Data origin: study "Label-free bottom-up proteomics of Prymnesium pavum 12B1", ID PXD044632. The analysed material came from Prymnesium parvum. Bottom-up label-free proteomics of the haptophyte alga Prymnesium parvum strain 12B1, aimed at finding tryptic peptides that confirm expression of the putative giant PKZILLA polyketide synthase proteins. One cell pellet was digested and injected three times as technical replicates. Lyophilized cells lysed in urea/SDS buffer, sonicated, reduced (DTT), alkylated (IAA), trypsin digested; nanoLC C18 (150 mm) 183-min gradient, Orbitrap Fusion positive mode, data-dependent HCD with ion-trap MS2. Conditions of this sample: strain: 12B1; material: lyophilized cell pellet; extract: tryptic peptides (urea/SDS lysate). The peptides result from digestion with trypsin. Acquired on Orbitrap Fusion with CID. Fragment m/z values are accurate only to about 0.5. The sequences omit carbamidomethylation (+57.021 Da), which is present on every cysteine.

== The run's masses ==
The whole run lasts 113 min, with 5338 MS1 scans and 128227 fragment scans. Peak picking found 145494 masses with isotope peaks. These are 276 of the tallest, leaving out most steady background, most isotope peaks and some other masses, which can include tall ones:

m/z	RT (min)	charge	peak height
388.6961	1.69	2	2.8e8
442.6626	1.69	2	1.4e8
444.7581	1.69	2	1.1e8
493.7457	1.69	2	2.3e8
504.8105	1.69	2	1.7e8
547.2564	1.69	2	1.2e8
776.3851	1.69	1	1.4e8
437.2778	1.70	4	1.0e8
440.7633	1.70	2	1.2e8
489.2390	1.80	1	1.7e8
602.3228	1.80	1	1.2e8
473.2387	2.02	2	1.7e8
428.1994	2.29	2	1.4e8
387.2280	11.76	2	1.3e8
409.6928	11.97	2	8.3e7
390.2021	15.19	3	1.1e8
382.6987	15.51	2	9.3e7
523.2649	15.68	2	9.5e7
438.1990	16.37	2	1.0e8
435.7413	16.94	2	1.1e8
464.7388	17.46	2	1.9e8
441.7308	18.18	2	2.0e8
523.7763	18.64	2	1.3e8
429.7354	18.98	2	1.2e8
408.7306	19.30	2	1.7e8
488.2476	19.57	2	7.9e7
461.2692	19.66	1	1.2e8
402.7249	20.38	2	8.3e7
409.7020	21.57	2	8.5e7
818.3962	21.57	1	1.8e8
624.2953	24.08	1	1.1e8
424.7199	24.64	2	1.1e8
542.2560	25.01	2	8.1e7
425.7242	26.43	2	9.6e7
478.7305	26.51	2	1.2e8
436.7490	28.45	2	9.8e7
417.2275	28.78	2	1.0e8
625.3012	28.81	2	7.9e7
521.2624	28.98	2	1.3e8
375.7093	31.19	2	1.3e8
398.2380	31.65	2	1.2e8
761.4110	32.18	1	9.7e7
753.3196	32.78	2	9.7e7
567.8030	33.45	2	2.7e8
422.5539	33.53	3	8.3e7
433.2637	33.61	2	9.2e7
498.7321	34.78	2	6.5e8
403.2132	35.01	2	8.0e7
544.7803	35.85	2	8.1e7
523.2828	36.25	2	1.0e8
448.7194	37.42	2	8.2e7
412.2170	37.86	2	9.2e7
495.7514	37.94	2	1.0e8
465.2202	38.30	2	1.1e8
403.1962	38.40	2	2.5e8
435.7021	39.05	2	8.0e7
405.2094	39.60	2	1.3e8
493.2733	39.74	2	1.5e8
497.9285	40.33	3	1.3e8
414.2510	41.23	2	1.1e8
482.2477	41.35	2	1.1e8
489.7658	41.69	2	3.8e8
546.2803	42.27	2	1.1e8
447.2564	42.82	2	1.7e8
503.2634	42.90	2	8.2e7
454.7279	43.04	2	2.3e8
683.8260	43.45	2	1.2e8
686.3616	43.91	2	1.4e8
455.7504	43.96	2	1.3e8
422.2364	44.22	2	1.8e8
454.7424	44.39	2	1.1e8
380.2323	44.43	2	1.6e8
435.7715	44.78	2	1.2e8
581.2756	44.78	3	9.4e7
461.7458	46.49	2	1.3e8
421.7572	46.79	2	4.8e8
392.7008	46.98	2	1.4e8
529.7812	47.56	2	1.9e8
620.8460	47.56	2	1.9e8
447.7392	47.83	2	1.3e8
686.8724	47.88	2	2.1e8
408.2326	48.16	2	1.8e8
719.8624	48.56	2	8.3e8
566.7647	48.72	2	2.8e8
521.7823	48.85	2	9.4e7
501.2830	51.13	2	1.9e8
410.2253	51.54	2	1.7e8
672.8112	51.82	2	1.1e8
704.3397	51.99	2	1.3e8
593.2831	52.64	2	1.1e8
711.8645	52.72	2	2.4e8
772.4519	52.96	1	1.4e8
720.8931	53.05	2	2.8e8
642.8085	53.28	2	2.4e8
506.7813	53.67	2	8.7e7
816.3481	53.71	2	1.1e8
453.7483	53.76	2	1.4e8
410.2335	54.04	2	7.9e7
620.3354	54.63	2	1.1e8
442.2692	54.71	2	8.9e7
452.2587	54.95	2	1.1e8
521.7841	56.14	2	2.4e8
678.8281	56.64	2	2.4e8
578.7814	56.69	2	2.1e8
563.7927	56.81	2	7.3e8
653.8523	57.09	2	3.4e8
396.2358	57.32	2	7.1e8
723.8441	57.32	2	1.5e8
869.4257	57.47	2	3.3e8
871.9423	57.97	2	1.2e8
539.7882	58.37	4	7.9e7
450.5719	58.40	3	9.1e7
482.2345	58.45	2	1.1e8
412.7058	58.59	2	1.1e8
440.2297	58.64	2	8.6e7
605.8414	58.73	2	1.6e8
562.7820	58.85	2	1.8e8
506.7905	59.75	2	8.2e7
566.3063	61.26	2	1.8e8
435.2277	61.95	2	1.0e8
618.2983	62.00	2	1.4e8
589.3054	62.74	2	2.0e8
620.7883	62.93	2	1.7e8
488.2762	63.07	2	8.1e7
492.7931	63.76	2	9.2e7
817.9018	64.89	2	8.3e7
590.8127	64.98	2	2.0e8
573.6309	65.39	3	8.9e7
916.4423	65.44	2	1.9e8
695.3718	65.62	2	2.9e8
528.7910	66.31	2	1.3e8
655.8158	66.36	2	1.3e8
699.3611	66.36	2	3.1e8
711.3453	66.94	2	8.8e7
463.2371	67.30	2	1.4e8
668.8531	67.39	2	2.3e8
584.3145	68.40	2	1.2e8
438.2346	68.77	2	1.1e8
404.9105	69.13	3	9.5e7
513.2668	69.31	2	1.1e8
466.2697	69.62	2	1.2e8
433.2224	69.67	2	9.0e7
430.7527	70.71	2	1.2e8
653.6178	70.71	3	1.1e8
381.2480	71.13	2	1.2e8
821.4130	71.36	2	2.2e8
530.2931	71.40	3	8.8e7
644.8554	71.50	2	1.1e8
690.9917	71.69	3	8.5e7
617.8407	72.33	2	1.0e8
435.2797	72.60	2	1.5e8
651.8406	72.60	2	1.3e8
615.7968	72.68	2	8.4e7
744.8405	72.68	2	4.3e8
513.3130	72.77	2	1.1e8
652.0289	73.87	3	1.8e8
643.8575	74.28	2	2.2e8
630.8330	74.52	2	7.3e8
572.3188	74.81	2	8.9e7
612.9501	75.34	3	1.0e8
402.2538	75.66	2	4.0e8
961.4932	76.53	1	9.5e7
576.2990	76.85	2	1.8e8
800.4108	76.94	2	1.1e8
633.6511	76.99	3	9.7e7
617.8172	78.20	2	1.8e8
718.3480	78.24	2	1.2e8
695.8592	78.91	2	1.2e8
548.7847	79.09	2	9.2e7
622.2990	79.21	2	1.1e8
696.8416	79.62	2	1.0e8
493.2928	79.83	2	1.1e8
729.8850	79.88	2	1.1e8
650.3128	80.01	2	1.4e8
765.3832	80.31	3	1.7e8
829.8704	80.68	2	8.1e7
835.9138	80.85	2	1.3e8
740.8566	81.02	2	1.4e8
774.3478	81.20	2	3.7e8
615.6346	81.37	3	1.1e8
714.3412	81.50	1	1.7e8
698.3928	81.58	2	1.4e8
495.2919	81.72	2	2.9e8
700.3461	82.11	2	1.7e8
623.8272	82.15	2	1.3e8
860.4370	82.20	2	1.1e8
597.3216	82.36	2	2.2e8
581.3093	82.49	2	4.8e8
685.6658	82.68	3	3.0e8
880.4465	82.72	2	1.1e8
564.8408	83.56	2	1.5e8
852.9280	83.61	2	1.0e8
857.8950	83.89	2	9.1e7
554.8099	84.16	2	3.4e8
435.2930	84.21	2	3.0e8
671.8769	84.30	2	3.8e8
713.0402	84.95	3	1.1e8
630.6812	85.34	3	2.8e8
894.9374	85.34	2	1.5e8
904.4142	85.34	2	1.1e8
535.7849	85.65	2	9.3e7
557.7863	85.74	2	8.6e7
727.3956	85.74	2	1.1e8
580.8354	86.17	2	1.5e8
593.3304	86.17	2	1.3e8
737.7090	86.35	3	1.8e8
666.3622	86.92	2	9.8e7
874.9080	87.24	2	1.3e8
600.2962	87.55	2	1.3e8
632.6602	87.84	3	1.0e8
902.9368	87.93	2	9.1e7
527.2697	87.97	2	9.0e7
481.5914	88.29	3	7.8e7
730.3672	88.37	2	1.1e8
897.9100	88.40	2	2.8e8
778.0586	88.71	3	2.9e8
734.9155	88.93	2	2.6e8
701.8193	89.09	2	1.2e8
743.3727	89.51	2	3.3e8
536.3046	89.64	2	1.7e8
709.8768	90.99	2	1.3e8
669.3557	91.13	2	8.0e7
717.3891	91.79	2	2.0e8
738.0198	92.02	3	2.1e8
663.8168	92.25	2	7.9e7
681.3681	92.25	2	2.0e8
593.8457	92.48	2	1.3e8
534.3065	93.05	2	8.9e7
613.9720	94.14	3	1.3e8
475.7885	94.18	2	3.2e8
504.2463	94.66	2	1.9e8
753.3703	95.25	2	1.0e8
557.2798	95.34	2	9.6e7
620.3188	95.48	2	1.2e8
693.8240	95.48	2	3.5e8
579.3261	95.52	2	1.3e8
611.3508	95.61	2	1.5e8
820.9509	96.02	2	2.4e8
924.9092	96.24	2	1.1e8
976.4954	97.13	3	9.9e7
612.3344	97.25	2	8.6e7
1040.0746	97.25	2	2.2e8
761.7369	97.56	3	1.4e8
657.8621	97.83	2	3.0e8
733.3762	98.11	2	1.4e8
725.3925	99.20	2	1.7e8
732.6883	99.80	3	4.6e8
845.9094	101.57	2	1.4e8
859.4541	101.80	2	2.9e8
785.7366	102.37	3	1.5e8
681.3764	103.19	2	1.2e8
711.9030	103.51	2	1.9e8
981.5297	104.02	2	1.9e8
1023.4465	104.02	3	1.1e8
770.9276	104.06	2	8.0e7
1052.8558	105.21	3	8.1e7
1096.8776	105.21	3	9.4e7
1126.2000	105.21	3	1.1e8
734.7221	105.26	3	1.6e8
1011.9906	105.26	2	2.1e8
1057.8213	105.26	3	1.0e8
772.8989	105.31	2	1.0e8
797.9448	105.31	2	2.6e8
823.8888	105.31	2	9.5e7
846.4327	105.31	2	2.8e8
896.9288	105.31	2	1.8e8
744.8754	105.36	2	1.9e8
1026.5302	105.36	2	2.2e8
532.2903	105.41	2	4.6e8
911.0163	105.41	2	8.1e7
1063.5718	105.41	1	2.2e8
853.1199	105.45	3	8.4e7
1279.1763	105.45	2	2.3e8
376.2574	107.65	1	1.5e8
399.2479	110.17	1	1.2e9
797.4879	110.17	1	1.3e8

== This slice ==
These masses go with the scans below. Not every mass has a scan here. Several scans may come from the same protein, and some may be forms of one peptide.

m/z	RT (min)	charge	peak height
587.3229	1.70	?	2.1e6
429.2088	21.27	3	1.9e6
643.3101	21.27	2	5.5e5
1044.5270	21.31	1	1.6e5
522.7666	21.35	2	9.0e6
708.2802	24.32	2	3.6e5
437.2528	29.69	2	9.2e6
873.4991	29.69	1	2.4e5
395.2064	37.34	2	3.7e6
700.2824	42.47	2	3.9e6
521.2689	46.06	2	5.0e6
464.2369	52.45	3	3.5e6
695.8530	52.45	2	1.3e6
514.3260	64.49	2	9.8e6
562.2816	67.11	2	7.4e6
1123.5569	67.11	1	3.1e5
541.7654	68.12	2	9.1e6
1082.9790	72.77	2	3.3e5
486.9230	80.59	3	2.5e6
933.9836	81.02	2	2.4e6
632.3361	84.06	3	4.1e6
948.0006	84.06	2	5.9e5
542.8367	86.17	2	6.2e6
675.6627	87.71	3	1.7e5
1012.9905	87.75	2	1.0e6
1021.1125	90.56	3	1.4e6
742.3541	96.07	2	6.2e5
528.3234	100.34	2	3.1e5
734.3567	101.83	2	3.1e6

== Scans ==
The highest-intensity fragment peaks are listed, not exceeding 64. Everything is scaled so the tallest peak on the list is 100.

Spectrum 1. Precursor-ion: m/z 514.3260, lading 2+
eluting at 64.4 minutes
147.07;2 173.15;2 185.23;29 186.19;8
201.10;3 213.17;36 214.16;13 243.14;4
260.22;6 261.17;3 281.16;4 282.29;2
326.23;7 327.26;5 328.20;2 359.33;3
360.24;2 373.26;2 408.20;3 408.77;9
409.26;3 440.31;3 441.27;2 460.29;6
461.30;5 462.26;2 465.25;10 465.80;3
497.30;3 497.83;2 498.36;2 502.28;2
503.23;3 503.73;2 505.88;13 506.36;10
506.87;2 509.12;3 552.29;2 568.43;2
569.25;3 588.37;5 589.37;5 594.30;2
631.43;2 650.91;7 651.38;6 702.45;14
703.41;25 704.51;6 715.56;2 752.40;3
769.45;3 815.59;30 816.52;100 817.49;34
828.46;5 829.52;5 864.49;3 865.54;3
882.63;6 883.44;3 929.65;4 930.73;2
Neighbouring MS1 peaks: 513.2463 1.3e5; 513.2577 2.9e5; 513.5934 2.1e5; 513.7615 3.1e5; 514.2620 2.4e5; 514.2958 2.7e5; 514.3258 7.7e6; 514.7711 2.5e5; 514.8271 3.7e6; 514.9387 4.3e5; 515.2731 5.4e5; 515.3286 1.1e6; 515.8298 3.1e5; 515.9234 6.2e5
Ions assigned:
  147.07 y1
  185.23 a2
  213.17 b2
  243.14 y2-NH3
  260.22 y2
  326.23 b3
  359.33 y3
  440.31 b4
  460.29 y4
  465.25 y8^2+
  568.43 b5
  588.37 y5
  651.38 b6-H2O
  702.45 y6
  815.59 y7
  864.49 b8-NH3
Best candidate: VLLNQTVLK
ID confidence: 0.99
From: ABC transporter domain-containing protein (AB1Y20_005877, A0AB34J0P1)

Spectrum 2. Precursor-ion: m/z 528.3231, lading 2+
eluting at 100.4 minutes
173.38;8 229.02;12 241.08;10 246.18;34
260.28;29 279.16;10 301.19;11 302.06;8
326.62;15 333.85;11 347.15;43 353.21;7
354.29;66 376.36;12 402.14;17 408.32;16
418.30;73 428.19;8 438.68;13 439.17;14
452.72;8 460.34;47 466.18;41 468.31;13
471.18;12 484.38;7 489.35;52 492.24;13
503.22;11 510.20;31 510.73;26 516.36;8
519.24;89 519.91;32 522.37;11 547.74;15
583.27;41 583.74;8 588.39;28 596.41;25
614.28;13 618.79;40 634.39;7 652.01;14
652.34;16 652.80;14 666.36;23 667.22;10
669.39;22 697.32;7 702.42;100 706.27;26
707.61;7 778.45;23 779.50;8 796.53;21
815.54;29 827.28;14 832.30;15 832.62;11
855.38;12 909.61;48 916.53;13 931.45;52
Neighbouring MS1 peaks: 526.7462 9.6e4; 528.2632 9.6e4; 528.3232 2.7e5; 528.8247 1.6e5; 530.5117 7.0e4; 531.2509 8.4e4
Compared with scan 1, the neutral mass is about 27.99 Da heavier. Shared peaks include that scan's y2, y4, y5, y6 and y7. Moved by the same mass: scan 1's b2 to 241.08, b3 to 354.29, b4 to 468.31, b5 to 596.41.
Ions assigned:
  241.08 b2
  260.28 y2
  354.29 b3
  408.32 y7^2+
  460.34 y4
  468.31 b4
  519.24 precursor-H2O^2+
  588.39 y5
  596.41 b5
  669.39 a6
  697.32 b6
  702.42 y6
  778.45 b7-H2O
  796.53 b7
  815.54 y7
  909.61 b8
Best candidate: (fo)-VLLNQTVLK
ID confidence: 0.90
From: ABC transporter domain-containing protein (AB1Y20_005877, A0AB34J0P1)

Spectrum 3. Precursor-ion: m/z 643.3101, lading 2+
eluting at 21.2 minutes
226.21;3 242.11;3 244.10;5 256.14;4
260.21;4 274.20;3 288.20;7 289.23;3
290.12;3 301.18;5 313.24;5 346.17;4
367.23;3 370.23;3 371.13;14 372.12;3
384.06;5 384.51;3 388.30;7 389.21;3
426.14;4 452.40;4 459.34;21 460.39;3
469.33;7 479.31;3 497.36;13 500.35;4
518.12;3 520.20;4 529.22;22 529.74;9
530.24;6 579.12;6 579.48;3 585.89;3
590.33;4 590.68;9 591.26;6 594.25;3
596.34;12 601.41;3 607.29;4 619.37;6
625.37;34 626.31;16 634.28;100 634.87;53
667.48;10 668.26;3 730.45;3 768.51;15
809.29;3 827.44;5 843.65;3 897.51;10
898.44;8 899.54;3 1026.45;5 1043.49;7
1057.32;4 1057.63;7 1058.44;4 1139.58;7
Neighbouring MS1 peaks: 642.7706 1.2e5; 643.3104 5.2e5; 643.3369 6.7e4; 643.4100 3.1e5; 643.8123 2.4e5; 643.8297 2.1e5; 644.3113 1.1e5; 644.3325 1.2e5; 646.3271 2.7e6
Ions assigned:
  260.21 y2
  371.13 b3-H2O
  372.12 b3-H2O isotope
  388.30 y3
  459.34 y4
  460.39 y4 isotope
  500.35 b4-H2O
  529.22 y9^2+
  591.26 a5
  596.34 y5
  619.37 b5
  634.28 precursor-H2O^2+
  667.48 y6
  768.51 y7
  827.44 b7
  897.51 y8
  898.44 b8
  899.54 b8 isotope
  1026.45 b9
  1057.63 y9
  1058.44 y9 isotope
Best candidate: EVCETAHAQLK
ID confidence: 0.99
From: ABC transporter domain-containing protein (AB1Y20_005877, A0AB34J0P1)

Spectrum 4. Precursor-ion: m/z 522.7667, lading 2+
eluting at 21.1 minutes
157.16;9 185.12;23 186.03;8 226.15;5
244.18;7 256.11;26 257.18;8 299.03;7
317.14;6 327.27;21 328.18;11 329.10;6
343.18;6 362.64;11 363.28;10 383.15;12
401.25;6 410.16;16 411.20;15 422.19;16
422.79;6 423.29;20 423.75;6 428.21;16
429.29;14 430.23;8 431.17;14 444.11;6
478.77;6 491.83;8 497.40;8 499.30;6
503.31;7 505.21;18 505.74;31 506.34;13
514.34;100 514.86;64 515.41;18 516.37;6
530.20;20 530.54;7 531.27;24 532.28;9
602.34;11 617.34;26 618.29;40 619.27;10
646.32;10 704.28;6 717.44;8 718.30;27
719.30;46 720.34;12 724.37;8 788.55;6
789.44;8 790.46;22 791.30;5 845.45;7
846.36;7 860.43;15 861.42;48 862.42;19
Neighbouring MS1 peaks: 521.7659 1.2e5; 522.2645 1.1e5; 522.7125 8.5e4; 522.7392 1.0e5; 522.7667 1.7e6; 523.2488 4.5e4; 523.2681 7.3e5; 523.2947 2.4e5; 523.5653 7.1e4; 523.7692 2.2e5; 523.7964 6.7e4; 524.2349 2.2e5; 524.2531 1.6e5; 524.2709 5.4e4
Ions assigned:
  157.16 a2
  185.12 b2
  256.11 b3
  327.27 b4
  410.16 b5-H2O
  428.21 b5
  530.20 y4
  617.34 y5
  718.30 y6
  789.44 y7
  860.43 y8
Best candidate: LAAATSPEER
ID confidence: 0.99
From: ABC transporter domain-containing protein (AB1Y20_005877, A0AB34J0P1)

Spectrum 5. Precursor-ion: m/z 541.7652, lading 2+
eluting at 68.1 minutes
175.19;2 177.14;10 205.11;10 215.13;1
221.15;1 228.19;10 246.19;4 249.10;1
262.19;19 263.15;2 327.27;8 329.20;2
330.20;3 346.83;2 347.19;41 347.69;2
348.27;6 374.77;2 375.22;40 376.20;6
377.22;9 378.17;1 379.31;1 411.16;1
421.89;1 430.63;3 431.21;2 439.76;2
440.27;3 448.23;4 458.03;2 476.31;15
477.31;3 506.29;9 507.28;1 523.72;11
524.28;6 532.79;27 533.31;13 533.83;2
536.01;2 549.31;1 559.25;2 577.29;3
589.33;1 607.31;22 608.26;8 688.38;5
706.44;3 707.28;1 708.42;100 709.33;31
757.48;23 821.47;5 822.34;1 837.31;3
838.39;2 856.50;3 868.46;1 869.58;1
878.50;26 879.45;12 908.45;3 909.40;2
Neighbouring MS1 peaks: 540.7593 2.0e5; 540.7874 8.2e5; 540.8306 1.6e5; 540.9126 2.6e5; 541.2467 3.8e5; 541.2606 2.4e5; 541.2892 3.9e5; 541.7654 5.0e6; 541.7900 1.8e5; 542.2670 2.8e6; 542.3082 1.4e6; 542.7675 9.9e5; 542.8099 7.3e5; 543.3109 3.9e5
Ions assigned:
  175.19 y1
  177.14 a2
  205.11 b2
  228.19 y2-H2O
  246.19 y2
  262.19 b3
  347.19 a4
  375.22 b4
  376.20 b4 isotope
  377.22 y3
  378.17 y3 isotope
  439.76 y8^2+
  476.31 b5
  477.31 b5 isotope
  506.29 y4
  507.28 y4 isotope
  532.79 precursor-H2O^2+
  559.25 b6-H2O
  577.29 b6
  607.31 y5
  608.26 y5 isotope
  688.38 b7-H2O
  706.44 b7
  707.28 b7 isotope
  708.42 y6
  709.33 y6 isotope
  821.47 y7
  822.34 y7 isotope
  837.31 b8
  838.39 b8 isotope
  878.50 y8
  879.45 y8 isotope
  908.45 b9
  909.40 b9 isotope
Best candidate: GFGITTEMAR
ID confidence: 0.99
From: ABC transporter domain-containing protein (AB1Y20_005877, A0AB34J0P1)

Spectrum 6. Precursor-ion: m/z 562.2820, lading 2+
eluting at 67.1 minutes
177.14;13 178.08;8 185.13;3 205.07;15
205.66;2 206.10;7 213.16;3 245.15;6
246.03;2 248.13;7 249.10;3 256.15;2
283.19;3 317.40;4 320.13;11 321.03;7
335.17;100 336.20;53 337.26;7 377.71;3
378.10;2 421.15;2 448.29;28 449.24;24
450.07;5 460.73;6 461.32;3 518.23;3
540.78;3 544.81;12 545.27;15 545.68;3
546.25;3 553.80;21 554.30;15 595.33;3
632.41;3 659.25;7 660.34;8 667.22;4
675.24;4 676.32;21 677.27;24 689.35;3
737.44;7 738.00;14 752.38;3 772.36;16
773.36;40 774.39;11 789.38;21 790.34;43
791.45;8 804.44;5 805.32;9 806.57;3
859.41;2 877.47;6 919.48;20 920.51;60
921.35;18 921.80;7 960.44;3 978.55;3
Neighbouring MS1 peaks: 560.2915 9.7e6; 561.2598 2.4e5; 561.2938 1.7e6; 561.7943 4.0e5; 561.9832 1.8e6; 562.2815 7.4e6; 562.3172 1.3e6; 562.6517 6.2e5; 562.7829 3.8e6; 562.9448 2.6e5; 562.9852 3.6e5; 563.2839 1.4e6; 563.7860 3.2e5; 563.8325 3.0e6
Ions assigned:
  177.14 a2
  205.07 b2
  248.13 y2
  320.13 b3
  335.17 y3
  421.15 a4
  448.29 y4
  545.27 b5-H2O
  659.25 b6-NH3
  676.32 b6
  772.36 b7-NH3
  789.38 b7
  804.44 y7
  859.41 b8-NH3
  919.48 y8
  960.44 b9-NH3
Best candidate: GFDENLISTK
ID confidence: 0.99
From: ABC transporter domain-containing protein (AB1Y20_005877, A0AB34J0P1)

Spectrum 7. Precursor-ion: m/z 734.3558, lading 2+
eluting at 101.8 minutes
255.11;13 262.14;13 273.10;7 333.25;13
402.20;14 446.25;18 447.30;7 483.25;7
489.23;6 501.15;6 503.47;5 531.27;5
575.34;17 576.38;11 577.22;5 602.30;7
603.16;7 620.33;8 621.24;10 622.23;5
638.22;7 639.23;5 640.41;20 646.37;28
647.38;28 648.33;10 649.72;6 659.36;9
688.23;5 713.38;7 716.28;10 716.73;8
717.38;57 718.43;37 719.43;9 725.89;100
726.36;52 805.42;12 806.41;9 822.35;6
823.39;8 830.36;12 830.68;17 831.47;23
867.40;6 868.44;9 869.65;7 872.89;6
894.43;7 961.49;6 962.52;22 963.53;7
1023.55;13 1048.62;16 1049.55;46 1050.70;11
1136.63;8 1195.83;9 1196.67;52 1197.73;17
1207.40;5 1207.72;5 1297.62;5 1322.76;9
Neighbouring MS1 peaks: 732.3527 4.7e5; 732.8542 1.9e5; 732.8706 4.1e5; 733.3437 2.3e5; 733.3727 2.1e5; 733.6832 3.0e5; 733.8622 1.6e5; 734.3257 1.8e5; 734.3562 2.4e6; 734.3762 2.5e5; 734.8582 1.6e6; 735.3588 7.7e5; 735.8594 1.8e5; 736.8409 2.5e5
Ions assigned:
  255.11 b3-H2O
  262.14 y2
  273.10 b3
  333.25 y3
  402.20 b4-H2O
  446.25 y4
  447.30 y4 isotope
  489.23 b5-H2O
  575.34 y5
  620.33 b6-H2O
  621.24 b6-NH3
  622.23 b6-NH3 isotope
  638.22 b6
  646.37 y6
  717.38 y7
  805.42 b8-NH3
  822.35 b8
  830.36 y8
  961.49 y9
  1048.62 y10
Best candidate: NGTFSMLAAELADK
ID confidence: 0.99
From: ABC transporter domain-containing protein (AB1Y20_005877, A0AB34J0P1)

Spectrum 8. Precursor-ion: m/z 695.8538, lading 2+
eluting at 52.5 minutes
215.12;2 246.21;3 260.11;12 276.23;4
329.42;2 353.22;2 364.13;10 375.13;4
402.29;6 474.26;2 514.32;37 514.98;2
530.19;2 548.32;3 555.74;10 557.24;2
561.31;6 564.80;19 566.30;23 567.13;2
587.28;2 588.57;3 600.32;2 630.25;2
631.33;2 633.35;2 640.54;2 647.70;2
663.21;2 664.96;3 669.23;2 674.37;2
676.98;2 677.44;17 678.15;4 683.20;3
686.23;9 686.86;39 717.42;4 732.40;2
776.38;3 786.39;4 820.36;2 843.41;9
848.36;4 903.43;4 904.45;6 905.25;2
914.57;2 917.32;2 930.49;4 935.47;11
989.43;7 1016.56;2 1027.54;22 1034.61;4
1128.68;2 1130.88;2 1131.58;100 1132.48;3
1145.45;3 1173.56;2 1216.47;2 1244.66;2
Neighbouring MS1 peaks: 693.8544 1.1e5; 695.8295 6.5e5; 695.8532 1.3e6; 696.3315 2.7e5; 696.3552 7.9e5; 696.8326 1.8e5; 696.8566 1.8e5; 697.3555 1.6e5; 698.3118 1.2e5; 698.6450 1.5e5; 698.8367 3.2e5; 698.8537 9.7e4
Ions assigned:
  260.11 b2
  402.29 y4
  566.30 y11^2+
  674.37 b6
  686.86 precursor-H2O^2+
  717.42 y7
  786.39 b7-NH3
  848.36 y8
  935.47 y9
  989.43 b9
  1016.56 y10-H2O
  1034.61 y10
  1131.58 y11
  1132.48 y11 isotope
  1173.56 b11
  1244.66 b12
Best candidate: MKPVSMEADALAK
ID confidence: 0.99
From: ABC transporter domain-containing protein (AB1Y20_005877, A0AB34J0P1)

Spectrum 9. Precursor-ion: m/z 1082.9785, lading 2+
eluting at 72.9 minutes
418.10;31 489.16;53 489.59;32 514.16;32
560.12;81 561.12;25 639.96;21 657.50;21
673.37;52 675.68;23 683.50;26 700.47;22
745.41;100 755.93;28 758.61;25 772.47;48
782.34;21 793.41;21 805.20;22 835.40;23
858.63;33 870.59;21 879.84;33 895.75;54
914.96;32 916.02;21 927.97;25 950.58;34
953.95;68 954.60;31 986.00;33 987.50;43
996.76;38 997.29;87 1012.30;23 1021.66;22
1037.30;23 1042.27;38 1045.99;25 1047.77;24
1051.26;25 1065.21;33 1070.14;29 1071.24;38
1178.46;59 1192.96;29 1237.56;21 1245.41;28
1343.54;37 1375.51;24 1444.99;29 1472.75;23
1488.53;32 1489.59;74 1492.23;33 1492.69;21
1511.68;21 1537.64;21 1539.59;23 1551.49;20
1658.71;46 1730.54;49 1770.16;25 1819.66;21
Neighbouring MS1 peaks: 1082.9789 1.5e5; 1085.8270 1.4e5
Ions assigned:
  418.10 y4
  489.16 y5
  514.16 a5
  560.12 y6
  561.12 y6 isotope
  673.37 y7
  772.47 y8
  953.95 y18^2+
  987.50 y10
  1178.46 b10
  1237.56 a11
  1375.51 b12-H2O
  1492.69 b13
  1658.71 b15-H2O
Best candidate: EEPGESEYEQSQVLAAGADR
ID confidence: 0.90
From: UDP-N-acetylglucosamine--peptide N-acetylglucosaminyltransferase SPINDLY (AB1Y20_009950, A0AB34K5U3)

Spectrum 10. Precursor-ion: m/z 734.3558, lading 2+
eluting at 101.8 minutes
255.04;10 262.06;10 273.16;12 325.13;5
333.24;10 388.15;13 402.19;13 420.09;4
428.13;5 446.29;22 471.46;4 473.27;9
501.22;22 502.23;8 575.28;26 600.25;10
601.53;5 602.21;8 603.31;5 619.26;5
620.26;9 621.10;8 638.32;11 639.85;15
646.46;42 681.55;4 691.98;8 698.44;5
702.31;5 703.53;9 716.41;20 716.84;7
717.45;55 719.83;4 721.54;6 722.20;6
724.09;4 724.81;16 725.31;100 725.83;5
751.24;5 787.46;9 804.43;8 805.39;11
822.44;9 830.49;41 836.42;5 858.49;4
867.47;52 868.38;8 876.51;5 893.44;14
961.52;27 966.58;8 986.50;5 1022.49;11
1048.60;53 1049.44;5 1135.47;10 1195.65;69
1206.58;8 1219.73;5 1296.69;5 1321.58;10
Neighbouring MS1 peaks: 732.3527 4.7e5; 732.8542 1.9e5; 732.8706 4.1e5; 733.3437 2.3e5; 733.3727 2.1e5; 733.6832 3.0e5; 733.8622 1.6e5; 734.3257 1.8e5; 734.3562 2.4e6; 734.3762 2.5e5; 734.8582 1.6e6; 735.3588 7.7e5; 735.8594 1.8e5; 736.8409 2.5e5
The same precursor as scan 7 and at about the same time. Shared peaks include that scan's y3, y4, y5, y6, y7, y8, y9 and y10.
Ions assigned:
  255.04 b3-H2O
  262.06 y2
  273.16 b3
  333.24 y3
  402.19 b4-H2O
  420.09 b4
  446.29 y4
  575.28 y5
  620.26 b6-H2O
  638.32 b6
  639.85 y12-H2O^2+
  646.46 y6
  717.45 y7
  725.31 precursor-H2O^2+
  751.24 b7
  804.43 b8-H2O
  805.39 b8-NH3
  822.44 b8
  830.49 y8
  876.51 b9-NH3
  893.44 b9
  961.52 y9
  1022.49 b10
  1048.60 y10
  1049.44 y10 isotope
  1135.47 b11
  1195.65 y11
  1206.58 b12
  1296.69 y12
  1321.58 b13
Best candidate: NGTFSMLAAELADK
ID confidence: 0.99
From: ABC transporter domain-containing protein (AB1Y20_005877, A0AB34J0P1)

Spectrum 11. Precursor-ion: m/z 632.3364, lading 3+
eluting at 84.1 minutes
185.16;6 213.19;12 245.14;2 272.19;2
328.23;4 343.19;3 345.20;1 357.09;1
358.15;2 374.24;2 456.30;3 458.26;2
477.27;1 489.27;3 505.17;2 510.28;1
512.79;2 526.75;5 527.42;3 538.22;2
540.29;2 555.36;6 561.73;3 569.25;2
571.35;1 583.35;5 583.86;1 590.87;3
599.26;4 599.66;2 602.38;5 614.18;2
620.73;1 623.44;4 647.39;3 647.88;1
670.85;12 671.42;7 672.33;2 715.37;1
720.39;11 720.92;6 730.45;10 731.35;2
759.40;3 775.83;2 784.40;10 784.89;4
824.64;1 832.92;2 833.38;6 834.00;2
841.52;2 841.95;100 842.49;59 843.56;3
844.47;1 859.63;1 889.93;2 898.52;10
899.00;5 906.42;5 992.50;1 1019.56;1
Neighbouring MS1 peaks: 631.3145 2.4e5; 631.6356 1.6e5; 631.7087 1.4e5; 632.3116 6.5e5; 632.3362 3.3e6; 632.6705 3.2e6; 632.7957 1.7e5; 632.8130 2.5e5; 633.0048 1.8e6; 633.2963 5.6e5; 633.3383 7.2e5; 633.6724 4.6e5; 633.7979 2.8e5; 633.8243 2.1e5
Ions assigned:
  185.16 a2
  213.19 b2
  328.23 b3
  374.24 y3
  456.30 b4
  489.27 y4
  526.75 b9^2+
  555.36 b5
  583.35 b10^2+
  590.87 y10^2+
  602.38 y5
  647.39 b11^2+
  670.85 y11^2+
  720.39 y12^2+
  730.45 y6
  731.35 y6 isotope
  784.40 y13^2+
  841.95 y14^2+
  898.52 y15^2+
Best candidate: VLDQVCTHVLQIDNLK
ID confidence: 0.99
From: ABC transporter domain-containing protein (AB1Y20_005877, A0AB34J0P1)

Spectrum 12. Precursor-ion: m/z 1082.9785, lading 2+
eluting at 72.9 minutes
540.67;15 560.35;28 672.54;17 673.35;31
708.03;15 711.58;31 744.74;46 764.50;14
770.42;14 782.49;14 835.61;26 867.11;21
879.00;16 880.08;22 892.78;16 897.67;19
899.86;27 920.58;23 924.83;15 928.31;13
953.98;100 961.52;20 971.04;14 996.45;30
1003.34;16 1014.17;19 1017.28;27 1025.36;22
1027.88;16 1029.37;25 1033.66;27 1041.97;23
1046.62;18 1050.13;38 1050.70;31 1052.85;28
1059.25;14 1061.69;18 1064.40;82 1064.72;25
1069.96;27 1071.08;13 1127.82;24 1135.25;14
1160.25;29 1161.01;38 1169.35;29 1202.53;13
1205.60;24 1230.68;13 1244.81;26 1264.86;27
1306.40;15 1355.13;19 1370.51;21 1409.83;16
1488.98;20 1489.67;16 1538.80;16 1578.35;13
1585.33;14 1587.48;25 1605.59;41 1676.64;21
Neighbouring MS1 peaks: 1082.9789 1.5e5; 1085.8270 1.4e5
Same precursor as scan 9 and at about the same time. Recurring here: that scan's y6, y7 and y18^2+.
Ions assigned:
  560.35 y6
  673.35 y7
  953.98 y18^2+
  1050.13 b9
  1244.81 y12
  1605.59 b14
  1676.64 b15
Best candidate: EEPGESEYEQSQVLAAGADR
ID confidence: 0.90
From: UDP-N-acetylglucosamine--peptide N-acetylglucosaminyltransferase SPINDLY (AB1Y20_009950, A0AB34K5U3)

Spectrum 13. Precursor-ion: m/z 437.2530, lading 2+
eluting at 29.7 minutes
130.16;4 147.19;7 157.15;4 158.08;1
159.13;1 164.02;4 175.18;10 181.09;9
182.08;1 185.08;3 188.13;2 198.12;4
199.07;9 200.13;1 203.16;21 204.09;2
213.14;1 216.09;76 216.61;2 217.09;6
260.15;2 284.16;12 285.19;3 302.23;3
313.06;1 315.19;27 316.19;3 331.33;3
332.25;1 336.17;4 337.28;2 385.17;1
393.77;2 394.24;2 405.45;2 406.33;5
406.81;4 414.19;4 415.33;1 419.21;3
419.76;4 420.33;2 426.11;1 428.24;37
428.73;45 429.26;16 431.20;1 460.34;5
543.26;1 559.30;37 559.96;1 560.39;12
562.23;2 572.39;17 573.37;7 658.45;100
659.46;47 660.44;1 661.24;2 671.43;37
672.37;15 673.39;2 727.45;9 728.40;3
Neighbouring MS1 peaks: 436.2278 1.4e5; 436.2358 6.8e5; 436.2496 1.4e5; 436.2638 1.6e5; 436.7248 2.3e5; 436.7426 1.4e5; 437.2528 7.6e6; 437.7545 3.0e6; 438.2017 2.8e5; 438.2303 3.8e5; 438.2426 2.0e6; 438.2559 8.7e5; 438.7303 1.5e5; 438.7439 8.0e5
Ions assigned:
  130.16 y1-NH3
  147.19 y1
  188.13 a2
  198.12 b2-H2O
  199.07 b2-NH3
  216.09 b2
  315.19 b3
  331.33 y3
  414.19 b4
  415.33 b4 isotope
  428.24 precursor-H2O^2+
  460.34 y4
  559.30 y5
  658.45 y6
  659.46 y6 isotope
  727.45 b7
  728.40 b7 isotope
Best candidate: SQVVEAIK
ID confidence: 0.99
From: ABC transporter domain-containing protein (AB1Y20_005877, A0AB34J0P1)

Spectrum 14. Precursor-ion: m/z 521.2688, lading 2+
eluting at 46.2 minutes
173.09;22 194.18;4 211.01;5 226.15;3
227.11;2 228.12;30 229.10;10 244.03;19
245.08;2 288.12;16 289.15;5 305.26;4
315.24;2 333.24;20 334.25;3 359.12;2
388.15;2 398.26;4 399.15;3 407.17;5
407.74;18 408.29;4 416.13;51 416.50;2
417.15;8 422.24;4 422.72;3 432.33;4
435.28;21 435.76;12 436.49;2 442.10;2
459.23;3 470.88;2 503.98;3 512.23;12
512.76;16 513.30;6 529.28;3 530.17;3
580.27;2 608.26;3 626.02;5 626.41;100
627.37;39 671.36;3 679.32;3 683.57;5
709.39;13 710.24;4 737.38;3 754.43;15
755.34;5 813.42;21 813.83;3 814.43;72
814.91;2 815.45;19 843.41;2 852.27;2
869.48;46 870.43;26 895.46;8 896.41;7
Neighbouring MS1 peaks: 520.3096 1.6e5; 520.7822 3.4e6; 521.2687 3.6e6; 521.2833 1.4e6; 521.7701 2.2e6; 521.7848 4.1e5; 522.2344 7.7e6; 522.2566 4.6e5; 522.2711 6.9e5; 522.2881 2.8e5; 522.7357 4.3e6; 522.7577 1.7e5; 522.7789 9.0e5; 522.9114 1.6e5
Ions assigned:
  173.09 b2
  288.12 b3
  315.24 y2-H2O
  333.24 y2
  398.26 b4-H2O
  416.13 b4
  432.33 y3
  435.28 y7^2+
  529.28 y4
  626.41 y5
  627.37 y5 isotope
  709.39 b7
  710.24 b7 isotope
  737.38 y6-NH3
  754.43 y6
  755.34 y6 isotope
  869.48 y7
  870.43 y7 isotope
  895.46 b8
Best candidate: TADQPPVWK
ID confidence: 0.99
From: ABC transporter domain-containing protein (AB1Y20_005877, A0AB34J0P1)

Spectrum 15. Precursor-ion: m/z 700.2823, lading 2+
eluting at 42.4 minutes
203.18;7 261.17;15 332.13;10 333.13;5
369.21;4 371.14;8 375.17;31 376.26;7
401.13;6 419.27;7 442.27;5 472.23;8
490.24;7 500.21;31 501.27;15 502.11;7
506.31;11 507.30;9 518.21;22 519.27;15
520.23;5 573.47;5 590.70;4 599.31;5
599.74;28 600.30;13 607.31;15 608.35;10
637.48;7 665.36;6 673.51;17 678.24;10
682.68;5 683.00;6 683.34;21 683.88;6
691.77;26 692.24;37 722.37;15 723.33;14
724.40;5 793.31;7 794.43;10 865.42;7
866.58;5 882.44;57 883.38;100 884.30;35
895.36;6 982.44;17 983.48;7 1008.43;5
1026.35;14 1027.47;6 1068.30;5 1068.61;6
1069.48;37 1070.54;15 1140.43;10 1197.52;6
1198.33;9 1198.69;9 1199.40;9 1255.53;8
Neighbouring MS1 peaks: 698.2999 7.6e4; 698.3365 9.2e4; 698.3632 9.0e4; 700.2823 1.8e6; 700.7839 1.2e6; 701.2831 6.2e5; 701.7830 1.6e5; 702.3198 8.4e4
Ions assigned:
  203.18 b2
  261.17 y2
  332.13 b3
  375.17 y3
  376.26 y3 isotope
  401.13 b4-H2O
  419.27 b4
  490.24 a5
  500.21 b5-H2O
  506.31 y4
  518.21 b5
  599.74 y10^2+
  607.31 y5
  678.24 b6
  692.24 precursor-NH3^2+
  722.37 y6
  793.31 b7
  865.42 y7-NH3
  882.44 y7
  1068.61 y9
  1197.52 y10
Best candidate: AMESVCDTMNNK
ID confidence: 0.99
From: ABC transporter domain-containing protein (AB1Y20_005877, A0AB34J0P1)

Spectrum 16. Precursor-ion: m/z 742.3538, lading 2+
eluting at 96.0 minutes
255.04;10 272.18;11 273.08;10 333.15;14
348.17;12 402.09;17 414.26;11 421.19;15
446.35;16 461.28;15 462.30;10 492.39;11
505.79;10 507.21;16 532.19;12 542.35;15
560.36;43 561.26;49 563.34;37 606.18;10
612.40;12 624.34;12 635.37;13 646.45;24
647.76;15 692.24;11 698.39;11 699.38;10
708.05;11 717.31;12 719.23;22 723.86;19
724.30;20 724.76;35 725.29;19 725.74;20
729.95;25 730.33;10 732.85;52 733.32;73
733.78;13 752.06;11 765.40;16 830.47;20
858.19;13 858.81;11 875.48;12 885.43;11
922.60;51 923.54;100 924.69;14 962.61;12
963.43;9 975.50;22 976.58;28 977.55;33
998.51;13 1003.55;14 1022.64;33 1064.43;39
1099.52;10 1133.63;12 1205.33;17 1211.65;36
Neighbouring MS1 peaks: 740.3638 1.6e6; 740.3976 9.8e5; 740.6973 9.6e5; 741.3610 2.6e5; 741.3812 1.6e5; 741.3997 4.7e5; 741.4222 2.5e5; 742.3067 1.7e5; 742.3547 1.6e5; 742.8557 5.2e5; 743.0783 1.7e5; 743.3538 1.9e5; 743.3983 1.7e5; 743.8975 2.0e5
Relative to scan 7, this peptide measures about 16.00 Da heavier. Recurring here: scan 7's y3, y4, y6, y7 and y8. Moved by the same mass: that scan's y9 to 977.55, y10 to 1064.43.
Ions assigned:
  333.15 y3
  446.35 y4
  507.21 b5
  646.45 y6
  717.31 y7
  733.32 precursor-H2O^2+
  830.47 y8
  977.55 y9
  1064.43 y10
  1133.63 b11-H2O
  1211.65 y11
Best candidate: NGTFSM(ox)LAAELADK
ID confidence: 0.99
From: ABC transporter domain-containing protein (AB1Y20_005877, A0AB34J0P1)

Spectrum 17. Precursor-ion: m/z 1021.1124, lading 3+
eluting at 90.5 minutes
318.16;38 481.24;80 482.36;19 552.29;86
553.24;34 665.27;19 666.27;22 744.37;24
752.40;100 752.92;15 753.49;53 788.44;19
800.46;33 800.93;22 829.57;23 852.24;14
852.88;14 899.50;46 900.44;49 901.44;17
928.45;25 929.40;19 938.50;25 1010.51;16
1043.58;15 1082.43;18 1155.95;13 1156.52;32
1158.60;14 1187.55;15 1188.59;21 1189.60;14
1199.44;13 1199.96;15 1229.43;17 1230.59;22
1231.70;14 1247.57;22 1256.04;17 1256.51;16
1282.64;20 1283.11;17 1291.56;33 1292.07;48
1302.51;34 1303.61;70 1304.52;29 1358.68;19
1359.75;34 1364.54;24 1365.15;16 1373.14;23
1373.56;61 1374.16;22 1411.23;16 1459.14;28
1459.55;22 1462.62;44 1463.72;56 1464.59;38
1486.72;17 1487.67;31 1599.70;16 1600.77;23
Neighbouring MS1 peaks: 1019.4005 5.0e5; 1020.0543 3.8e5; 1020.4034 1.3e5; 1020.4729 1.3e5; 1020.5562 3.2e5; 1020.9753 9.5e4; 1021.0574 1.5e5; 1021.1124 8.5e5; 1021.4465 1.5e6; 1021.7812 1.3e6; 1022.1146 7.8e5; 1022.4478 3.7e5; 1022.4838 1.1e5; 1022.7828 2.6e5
Ions assigned:
  318.16 y3
  481.24 y4
  482.36 y4 isotope
  552.29 y5
  553.24 y5 isotope
  665.27 y6
  752.40 y7
  788.44 y13^2+
  800.46 b14^2+
  852.24 y14^2+
  899.50 y8
  900.44 a8
  928.45 b8
  929.40 b8 isotope
  1043.58 b9
  1082.43 b18^2+
  1155.95 b19^2+
  1158.60 b10
  1187.55 y10
  1199.44 b20^2+
  1229.43 b11
  1291.56 b22^2+
  1302.51 y11
  1358.68 b12
  1462.62 y12
  1486.72 b13
  1599.70 b14
Best candidate: IEEAKEEVDDAEQLCDCQFSLAYGNK
ID confidence: 0.99
From: ABC transporter domain-containing protein (AB1Y20_005877, A0AB34J0P1)

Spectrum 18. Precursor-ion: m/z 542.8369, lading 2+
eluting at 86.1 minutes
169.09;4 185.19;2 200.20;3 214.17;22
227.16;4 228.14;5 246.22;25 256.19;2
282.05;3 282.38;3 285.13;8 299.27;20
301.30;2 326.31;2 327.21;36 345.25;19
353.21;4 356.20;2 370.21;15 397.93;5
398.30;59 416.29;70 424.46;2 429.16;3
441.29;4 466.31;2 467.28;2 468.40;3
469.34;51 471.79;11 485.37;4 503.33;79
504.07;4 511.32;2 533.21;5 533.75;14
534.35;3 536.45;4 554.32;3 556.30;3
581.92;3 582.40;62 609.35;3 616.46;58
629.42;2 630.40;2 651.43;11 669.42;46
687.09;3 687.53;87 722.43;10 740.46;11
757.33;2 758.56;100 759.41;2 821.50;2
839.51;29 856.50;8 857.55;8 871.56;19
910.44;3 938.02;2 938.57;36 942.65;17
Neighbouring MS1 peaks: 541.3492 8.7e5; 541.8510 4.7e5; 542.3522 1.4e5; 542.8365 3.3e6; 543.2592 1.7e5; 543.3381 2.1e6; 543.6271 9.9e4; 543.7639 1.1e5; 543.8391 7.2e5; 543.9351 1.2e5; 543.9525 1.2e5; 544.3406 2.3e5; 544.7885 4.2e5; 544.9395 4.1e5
Ions assigned:
  214.17 b3
  228.14 y2-H2O
  246.22 y2
  299.27 a4
  327.21 b4
  345.25 y3
  370.21 a5
  398.30 b5
  416.29 y4
  441.29 a6
  469.34 b6
  471.79 y10^2+
  485.37 y5-H2O
  503.33 y5
  533.75 precursor-H2O^2+
  582.40 b7
  616.46 y6
  651.43 b8-H2O
  669.42 b8
  687.53 y7
  722.43 b9-H2O
  740.46 b9
  758.56 y8
  759.41 y8 isotope
  821.50 b10-H2O
  839.51 b10
  871.56 y9
  938.57 b11
  942.65 y10
Best candidate: AAALAALSAVVK
ID confidence: 0.99
From: ABC transporter domain-containing protein (AB1Y20_005877, A0AB34J0P1)

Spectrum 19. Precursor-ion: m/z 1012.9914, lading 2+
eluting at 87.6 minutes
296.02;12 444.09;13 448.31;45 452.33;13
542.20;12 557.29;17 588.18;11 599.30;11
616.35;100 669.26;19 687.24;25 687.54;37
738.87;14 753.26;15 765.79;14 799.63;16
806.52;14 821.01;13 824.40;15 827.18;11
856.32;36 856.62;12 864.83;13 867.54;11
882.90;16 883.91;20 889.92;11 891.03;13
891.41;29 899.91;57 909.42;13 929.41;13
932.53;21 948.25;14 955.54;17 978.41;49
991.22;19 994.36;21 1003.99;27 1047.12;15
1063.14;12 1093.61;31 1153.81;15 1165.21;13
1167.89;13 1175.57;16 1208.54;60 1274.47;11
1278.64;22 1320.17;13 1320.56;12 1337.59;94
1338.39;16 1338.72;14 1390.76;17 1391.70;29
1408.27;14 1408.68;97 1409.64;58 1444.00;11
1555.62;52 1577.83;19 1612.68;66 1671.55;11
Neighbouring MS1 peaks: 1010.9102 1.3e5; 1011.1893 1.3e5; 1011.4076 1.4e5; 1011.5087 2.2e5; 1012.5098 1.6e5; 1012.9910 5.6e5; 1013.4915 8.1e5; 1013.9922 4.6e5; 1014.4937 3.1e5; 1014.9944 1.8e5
Ions assigned:
  296.02 b3-H2O
  448.31 y4
  452.33 b5-H2O
  599.30 b6-H2O or y6-NH3
  616.35 y6
  669.26 y13^2+ or y7-H2O
  687.54 y7
  799.63 b8-H2O
  856.32 y17^2+
  891.41 y9
  899.91 y18^2+
  932.53 b9
  978.41 y10
  1003.99 precursor-H2O^2+
  1093.61 y11
  1208.54 y12
  1320.56 b13-H2O or y13-NH3
  1337.59 y13
  1391.70 b14-H2O or y14-NH3
  1408.68 y14
  1555.62 y15
  1577.83 b16
  1612.68 y16
Best candidate: LLSVGFAEDDSGM(ox)APASLTK
ID confidence: 0.99
From: ABC transporter domain-containing protein (AB1Y20_005877, A0AB34J0P1)

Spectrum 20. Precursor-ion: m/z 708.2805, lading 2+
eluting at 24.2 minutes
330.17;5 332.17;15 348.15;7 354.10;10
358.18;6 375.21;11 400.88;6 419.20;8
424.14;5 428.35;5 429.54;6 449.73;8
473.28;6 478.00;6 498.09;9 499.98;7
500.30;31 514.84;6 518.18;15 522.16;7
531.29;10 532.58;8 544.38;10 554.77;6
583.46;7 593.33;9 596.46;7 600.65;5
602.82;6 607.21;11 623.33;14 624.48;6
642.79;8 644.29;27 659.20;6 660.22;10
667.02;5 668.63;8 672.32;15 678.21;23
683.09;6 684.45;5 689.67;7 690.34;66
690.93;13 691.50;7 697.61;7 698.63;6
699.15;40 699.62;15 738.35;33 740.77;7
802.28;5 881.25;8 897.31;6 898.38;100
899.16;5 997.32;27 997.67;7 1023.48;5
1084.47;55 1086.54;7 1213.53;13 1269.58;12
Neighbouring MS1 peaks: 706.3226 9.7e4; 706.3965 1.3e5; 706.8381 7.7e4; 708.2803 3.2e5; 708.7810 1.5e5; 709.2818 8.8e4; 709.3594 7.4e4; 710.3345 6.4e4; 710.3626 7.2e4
Relative to scan 15, this peptide measures about 16.00 Da heavier. The peaks in common include that scan's b3, b4, b5, b6 and y3. Shifted by that mass: that scan's y4 to 522.16, y5 to 623.33, y6 to 738.35, y7 to 898.38, y9 to 1084.47.
Ions assigned:
  332.17 b3
  358.18 y3-NH3
  375.21 y3
  419.20 b4
  449.73 y7^2+
  500.30 b5-H2O
  518.18 b5
  522.16 y4
  607.21 y10^2+
  623.33 y5
  624.48 y5 isotope
  660.22 b6-H2O
  678.21 b6
  699.15 precursor-H2O^2+
  738.35 y6
  898.38 y7
  997.32 y8
  1023.48 b9-H2O
  1084.47 y9
  1213.53 y10
  1269.58 b11
Best candidate: AMESVCDTM(ox)NNK
ID confidence: 0.99
From: ABC transporter domain-containing protein (AB1Y20_005877, A0AB34J0P1)

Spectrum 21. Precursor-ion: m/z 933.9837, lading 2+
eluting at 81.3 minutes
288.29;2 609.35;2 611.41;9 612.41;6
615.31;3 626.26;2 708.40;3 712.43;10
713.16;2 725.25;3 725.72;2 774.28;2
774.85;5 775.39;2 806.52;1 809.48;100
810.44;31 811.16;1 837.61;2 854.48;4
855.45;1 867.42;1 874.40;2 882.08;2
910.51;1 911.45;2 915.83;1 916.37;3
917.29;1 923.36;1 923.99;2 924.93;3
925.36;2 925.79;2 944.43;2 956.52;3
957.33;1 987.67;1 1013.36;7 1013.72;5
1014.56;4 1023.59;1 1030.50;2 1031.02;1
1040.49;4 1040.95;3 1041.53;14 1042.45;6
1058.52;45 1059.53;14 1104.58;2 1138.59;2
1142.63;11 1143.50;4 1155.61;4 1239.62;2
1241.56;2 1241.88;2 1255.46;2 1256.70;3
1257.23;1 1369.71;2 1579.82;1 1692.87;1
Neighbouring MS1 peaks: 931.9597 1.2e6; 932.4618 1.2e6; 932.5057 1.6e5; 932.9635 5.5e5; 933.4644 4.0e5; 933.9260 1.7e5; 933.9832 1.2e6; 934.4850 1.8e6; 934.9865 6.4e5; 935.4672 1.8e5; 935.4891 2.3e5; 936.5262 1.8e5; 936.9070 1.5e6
Ions assigned:
  609.35 b6-NH3
  615.31 y5
  708.40 b7-NH3
  712.43 y6
  809.48 y7
  810.44 y7 isotope
  854.48 b8
  855.45 b8 isotope
  911.45 b9
  924.93 precursor-H2O^2+
  956.52 y8
  957.33 y8 isotope
  1013.72 y9
  1014.56 y9 isotope
  1040.49 b10-H2O
  1041.53 b10-NH3
  1042.45 b10-NH3 isotope
  1058.52 b10
  1059.53 b10 isotope
  1142.63 y10
  1143.50 y10 isotope
  1155.61 b11
  1369.71 y12
  1579.82 b15
  1692.87 b16
Best candidate: AIANQQVEGFPPPTELR
ID confidence: 0.99
From: ABC transporter domain-containing protein (AB1Y20_005877, A0AB34J0P1)

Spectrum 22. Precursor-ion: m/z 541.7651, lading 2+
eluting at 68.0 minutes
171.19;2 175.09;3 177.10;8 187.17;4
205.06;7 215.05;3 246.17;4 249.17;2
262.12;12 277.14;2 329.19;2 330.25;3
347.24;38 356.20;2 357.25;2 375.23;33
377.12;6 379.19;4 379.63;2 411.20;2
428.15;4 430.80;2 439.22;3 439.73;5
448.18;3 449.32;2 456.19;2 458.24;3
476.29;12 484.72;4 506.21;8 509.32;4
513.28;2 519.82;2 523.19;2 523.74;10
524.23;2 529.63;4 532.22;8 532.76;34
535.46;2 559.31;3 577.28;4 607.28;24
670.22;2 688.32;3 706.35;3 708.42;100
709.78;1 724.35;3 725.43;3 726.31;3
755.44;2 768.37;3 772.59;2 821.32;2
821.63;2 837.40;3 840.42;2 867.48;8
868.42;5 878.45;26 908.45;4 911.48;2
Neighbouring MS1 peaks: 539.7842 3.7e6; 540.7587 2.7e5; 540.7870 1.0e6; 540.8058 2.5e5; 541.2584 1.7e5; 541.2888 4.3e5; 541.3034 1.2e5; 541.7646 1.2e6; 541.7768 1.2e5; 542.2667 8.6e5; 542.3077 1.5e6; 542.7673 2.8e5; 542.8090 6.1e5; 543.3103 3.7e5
The same precursor as scan 5 and at about the same time. Shared peaks include scan 5's y1, y2, y3, y4, y5, y6, y8 and y8^2+.
Ions assigned:
  175.09 y1
  177.10 a2
  187.17 b2-H2O
  205.06 b2
  246.17 y2
  262.12 b3
  347.24 a4
  375.23 b4
  377.12 y3
  411.20 y7^2+
  439.73 y8^2+
  458.24 b5-H2O
  476.29 b5
  506.21 y4
  513.28 y9^2+
  532.76 precursor-H2O^2+
  559.31 b6-H2O
  577.28 b6
  607.28 y5
  688.32 b7-H2O
  706.35 b7
  708.42 y6
  837.40 b8
  878.45 y8
  908.45 b9
Best candidate: GFGITTEMAR
ID confidence: 0.99
From: ABC transporter domain-containing protein (AB1Y20_005877, A0AB34J0P1)

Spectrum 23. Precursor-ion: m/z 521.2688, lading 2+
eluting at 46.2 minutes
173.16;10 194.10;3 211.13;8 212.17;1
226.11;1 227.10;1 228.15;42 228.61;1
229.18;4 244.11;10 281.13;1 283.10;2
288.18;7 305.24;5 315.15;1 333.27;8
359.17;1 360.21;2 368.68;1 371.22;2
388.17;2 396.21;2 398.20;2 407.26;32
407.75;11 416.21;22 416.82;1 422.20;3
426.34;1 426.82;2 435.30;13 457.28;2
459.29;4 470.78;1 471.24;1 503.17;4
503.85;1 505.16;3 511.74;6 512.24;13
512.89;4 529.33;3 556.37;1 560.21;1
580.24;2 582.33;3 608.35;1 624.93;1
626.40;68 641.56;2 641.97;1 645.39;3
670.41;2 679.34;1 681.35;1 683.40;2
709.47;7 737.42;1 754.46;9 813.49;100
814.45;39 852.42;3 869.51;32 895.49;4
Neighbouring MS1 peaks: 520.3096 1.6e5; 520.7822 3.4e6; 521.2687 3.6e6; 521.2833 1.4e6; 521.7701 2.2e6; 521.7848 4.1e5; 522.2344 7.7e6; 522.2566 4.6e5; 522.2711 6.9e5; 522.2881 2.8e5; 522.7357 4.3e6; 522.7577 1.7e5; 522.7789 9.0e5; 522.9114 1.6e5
The same precursor as scan 14 and at about the same time. Shared peaks include that scan's b7, b8, y2, y4, y5, y6, y7 and y7^2+.
Ions assigned:
  173.16 b2
  288.18 b3
  333.27 y2
  398.20 b4-H2O
  416.21 b4
  435.30 y7^2+
  529.33 y4
  582.33 a6
  626.40 y5
  709.47 b7
  754.46 y6
  852.42 y7-NH3
  869.51 y7
  895.49 b8
Best candidate: TADQPPVWK
ID confidence: 0.99
From: ABC transporter domain-containing protein (AB1Y20_005877, A0AB34J0P1)

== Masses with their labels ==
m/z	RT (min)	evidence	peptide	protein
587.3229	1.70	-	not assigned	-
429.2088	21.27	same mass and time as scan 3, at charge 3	EVCETAHAQLK	ABC transporter domain-containing protein (A0AB34J0P1)
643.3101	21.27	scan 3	EVCETAHAQLK	ABC transporter domain-containing protein (A0AB34J0P1)
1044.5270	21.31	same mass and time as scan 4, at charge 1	LAAATSPEER	ABC transporter domain-containing protein (A0AB34J0P1)
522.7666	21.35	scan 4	LAAATSPEER	ABC transporter domain-containing protein (A0AB34J0P1)
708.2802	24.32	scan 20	AMESVCDTM(ox)NNK	ABC transporter domain-containing protein (A0AB34J0P1)
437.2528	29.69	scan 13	SQVVEAIK	ABC transporter domain-containing protein (A0AB34J0P1)
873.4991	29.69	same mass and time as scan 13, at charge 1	SQVVEAIK	ABC transporter domain-containing protein (A0AB34J0P1)
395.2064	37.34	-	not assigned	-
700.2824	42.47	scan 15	AMESVCDTMNNK	ABC transporter domain-containing protein (A0AB34J0P1)
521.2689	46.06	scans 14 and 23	TADQPPVWK	ABC transporter domain-containing protein (A0AB34J0P1)
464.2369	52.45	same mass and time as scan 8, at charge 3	MKPVSMEADALAK	ABC transporter domain-containing protein (A0AB34J0P1)
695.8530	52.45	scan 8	MKPVSMEADALAK	ABC transporter domain-containing protein (A0AB34J0P1)
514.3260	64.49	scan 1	VLLNQTVLK	ABC transporter domain-containing protein (A0AB34J0P1)
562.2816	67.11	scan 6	GFDENLISTK	ABC transporter domain-containing protein (A0AB34J0P1)
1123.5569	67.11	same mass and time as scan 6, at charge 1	GFDENLISTK	ABC transporter domain-containing protein (A0AB34J0P1)
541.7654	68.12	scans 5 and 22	GFGITTEMAR	ABC transporter domain-containing protein (A0AB34J0P1)
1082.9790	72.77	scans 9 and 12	EEPGESEYEQSQVLAAGADR	UDP-N-acetylglucosamine--peptide N-acetylglucosaminyltransferase SPINDLY (A0AB34K5U3)
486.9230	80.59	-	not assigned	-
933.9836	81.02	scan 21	AIANQQVEGFPPPTELR	ABC transporter domain-containing protein (A0AB34J0P1)
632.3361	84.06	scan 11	VLDQVCTHVLQIDNLK	ABC transporter domain-containing protein (A0AB34J0P1)
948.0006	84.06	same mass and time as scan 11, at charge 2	VLDQVCTHVLQIDNLK	ABC transporter domain-containing protein (A0AB34J0P1)
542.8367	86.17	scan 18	AAALAALSAVVK	ABC transporter domain-containing protein (A0AB34J0P1)
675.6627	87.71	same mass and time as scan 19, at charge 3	LLSVGFAEDDSGM(ox)APASLTK	ABC transporter domain-containing protein (A0AB34J0P1)
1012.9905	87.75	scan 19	LLSVGFAEDDSGM(ox)APASLTK	ABC transporter domain-containing protein (A0AB34J0P1)
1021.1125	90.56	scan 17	IEEAKEEVDDAEQLCDCQFSLAYGNK	ABC transporter domain-containing protein (A0AB34J0P1)
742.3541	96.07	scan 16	NGTFSM(ox)LAAELADK	ABC transporter domain-containing protein (A0AB34J0P1)
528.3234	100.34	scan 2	(fo)-VLLNQTVLK	ABC transporter domain-containing protein (A0AB34J0P1)
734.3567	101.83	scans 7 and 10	NGTFSMLAAELADK	ABC transporter domain-containing protein (A0AB34J0P1)

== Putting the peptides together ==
- Scans 1, 2, 3, 4, 5, 6, 7, 8, 10, 11, 13, 14, 15, 16, 17, 18, 19, 20, 21, 22 and 23: 15 peptides of ABC transporter domain-containing protein (AB1Y20_005877, A0AB34J0P1). These scans cover residues 9-18, 40-53, 62-73, 98-110, 186-197, 247-256, 301-311, 313-321, 326-333, 398-432, 455-471, 500-509, 512-531 and 595-610 of its 1047 residues.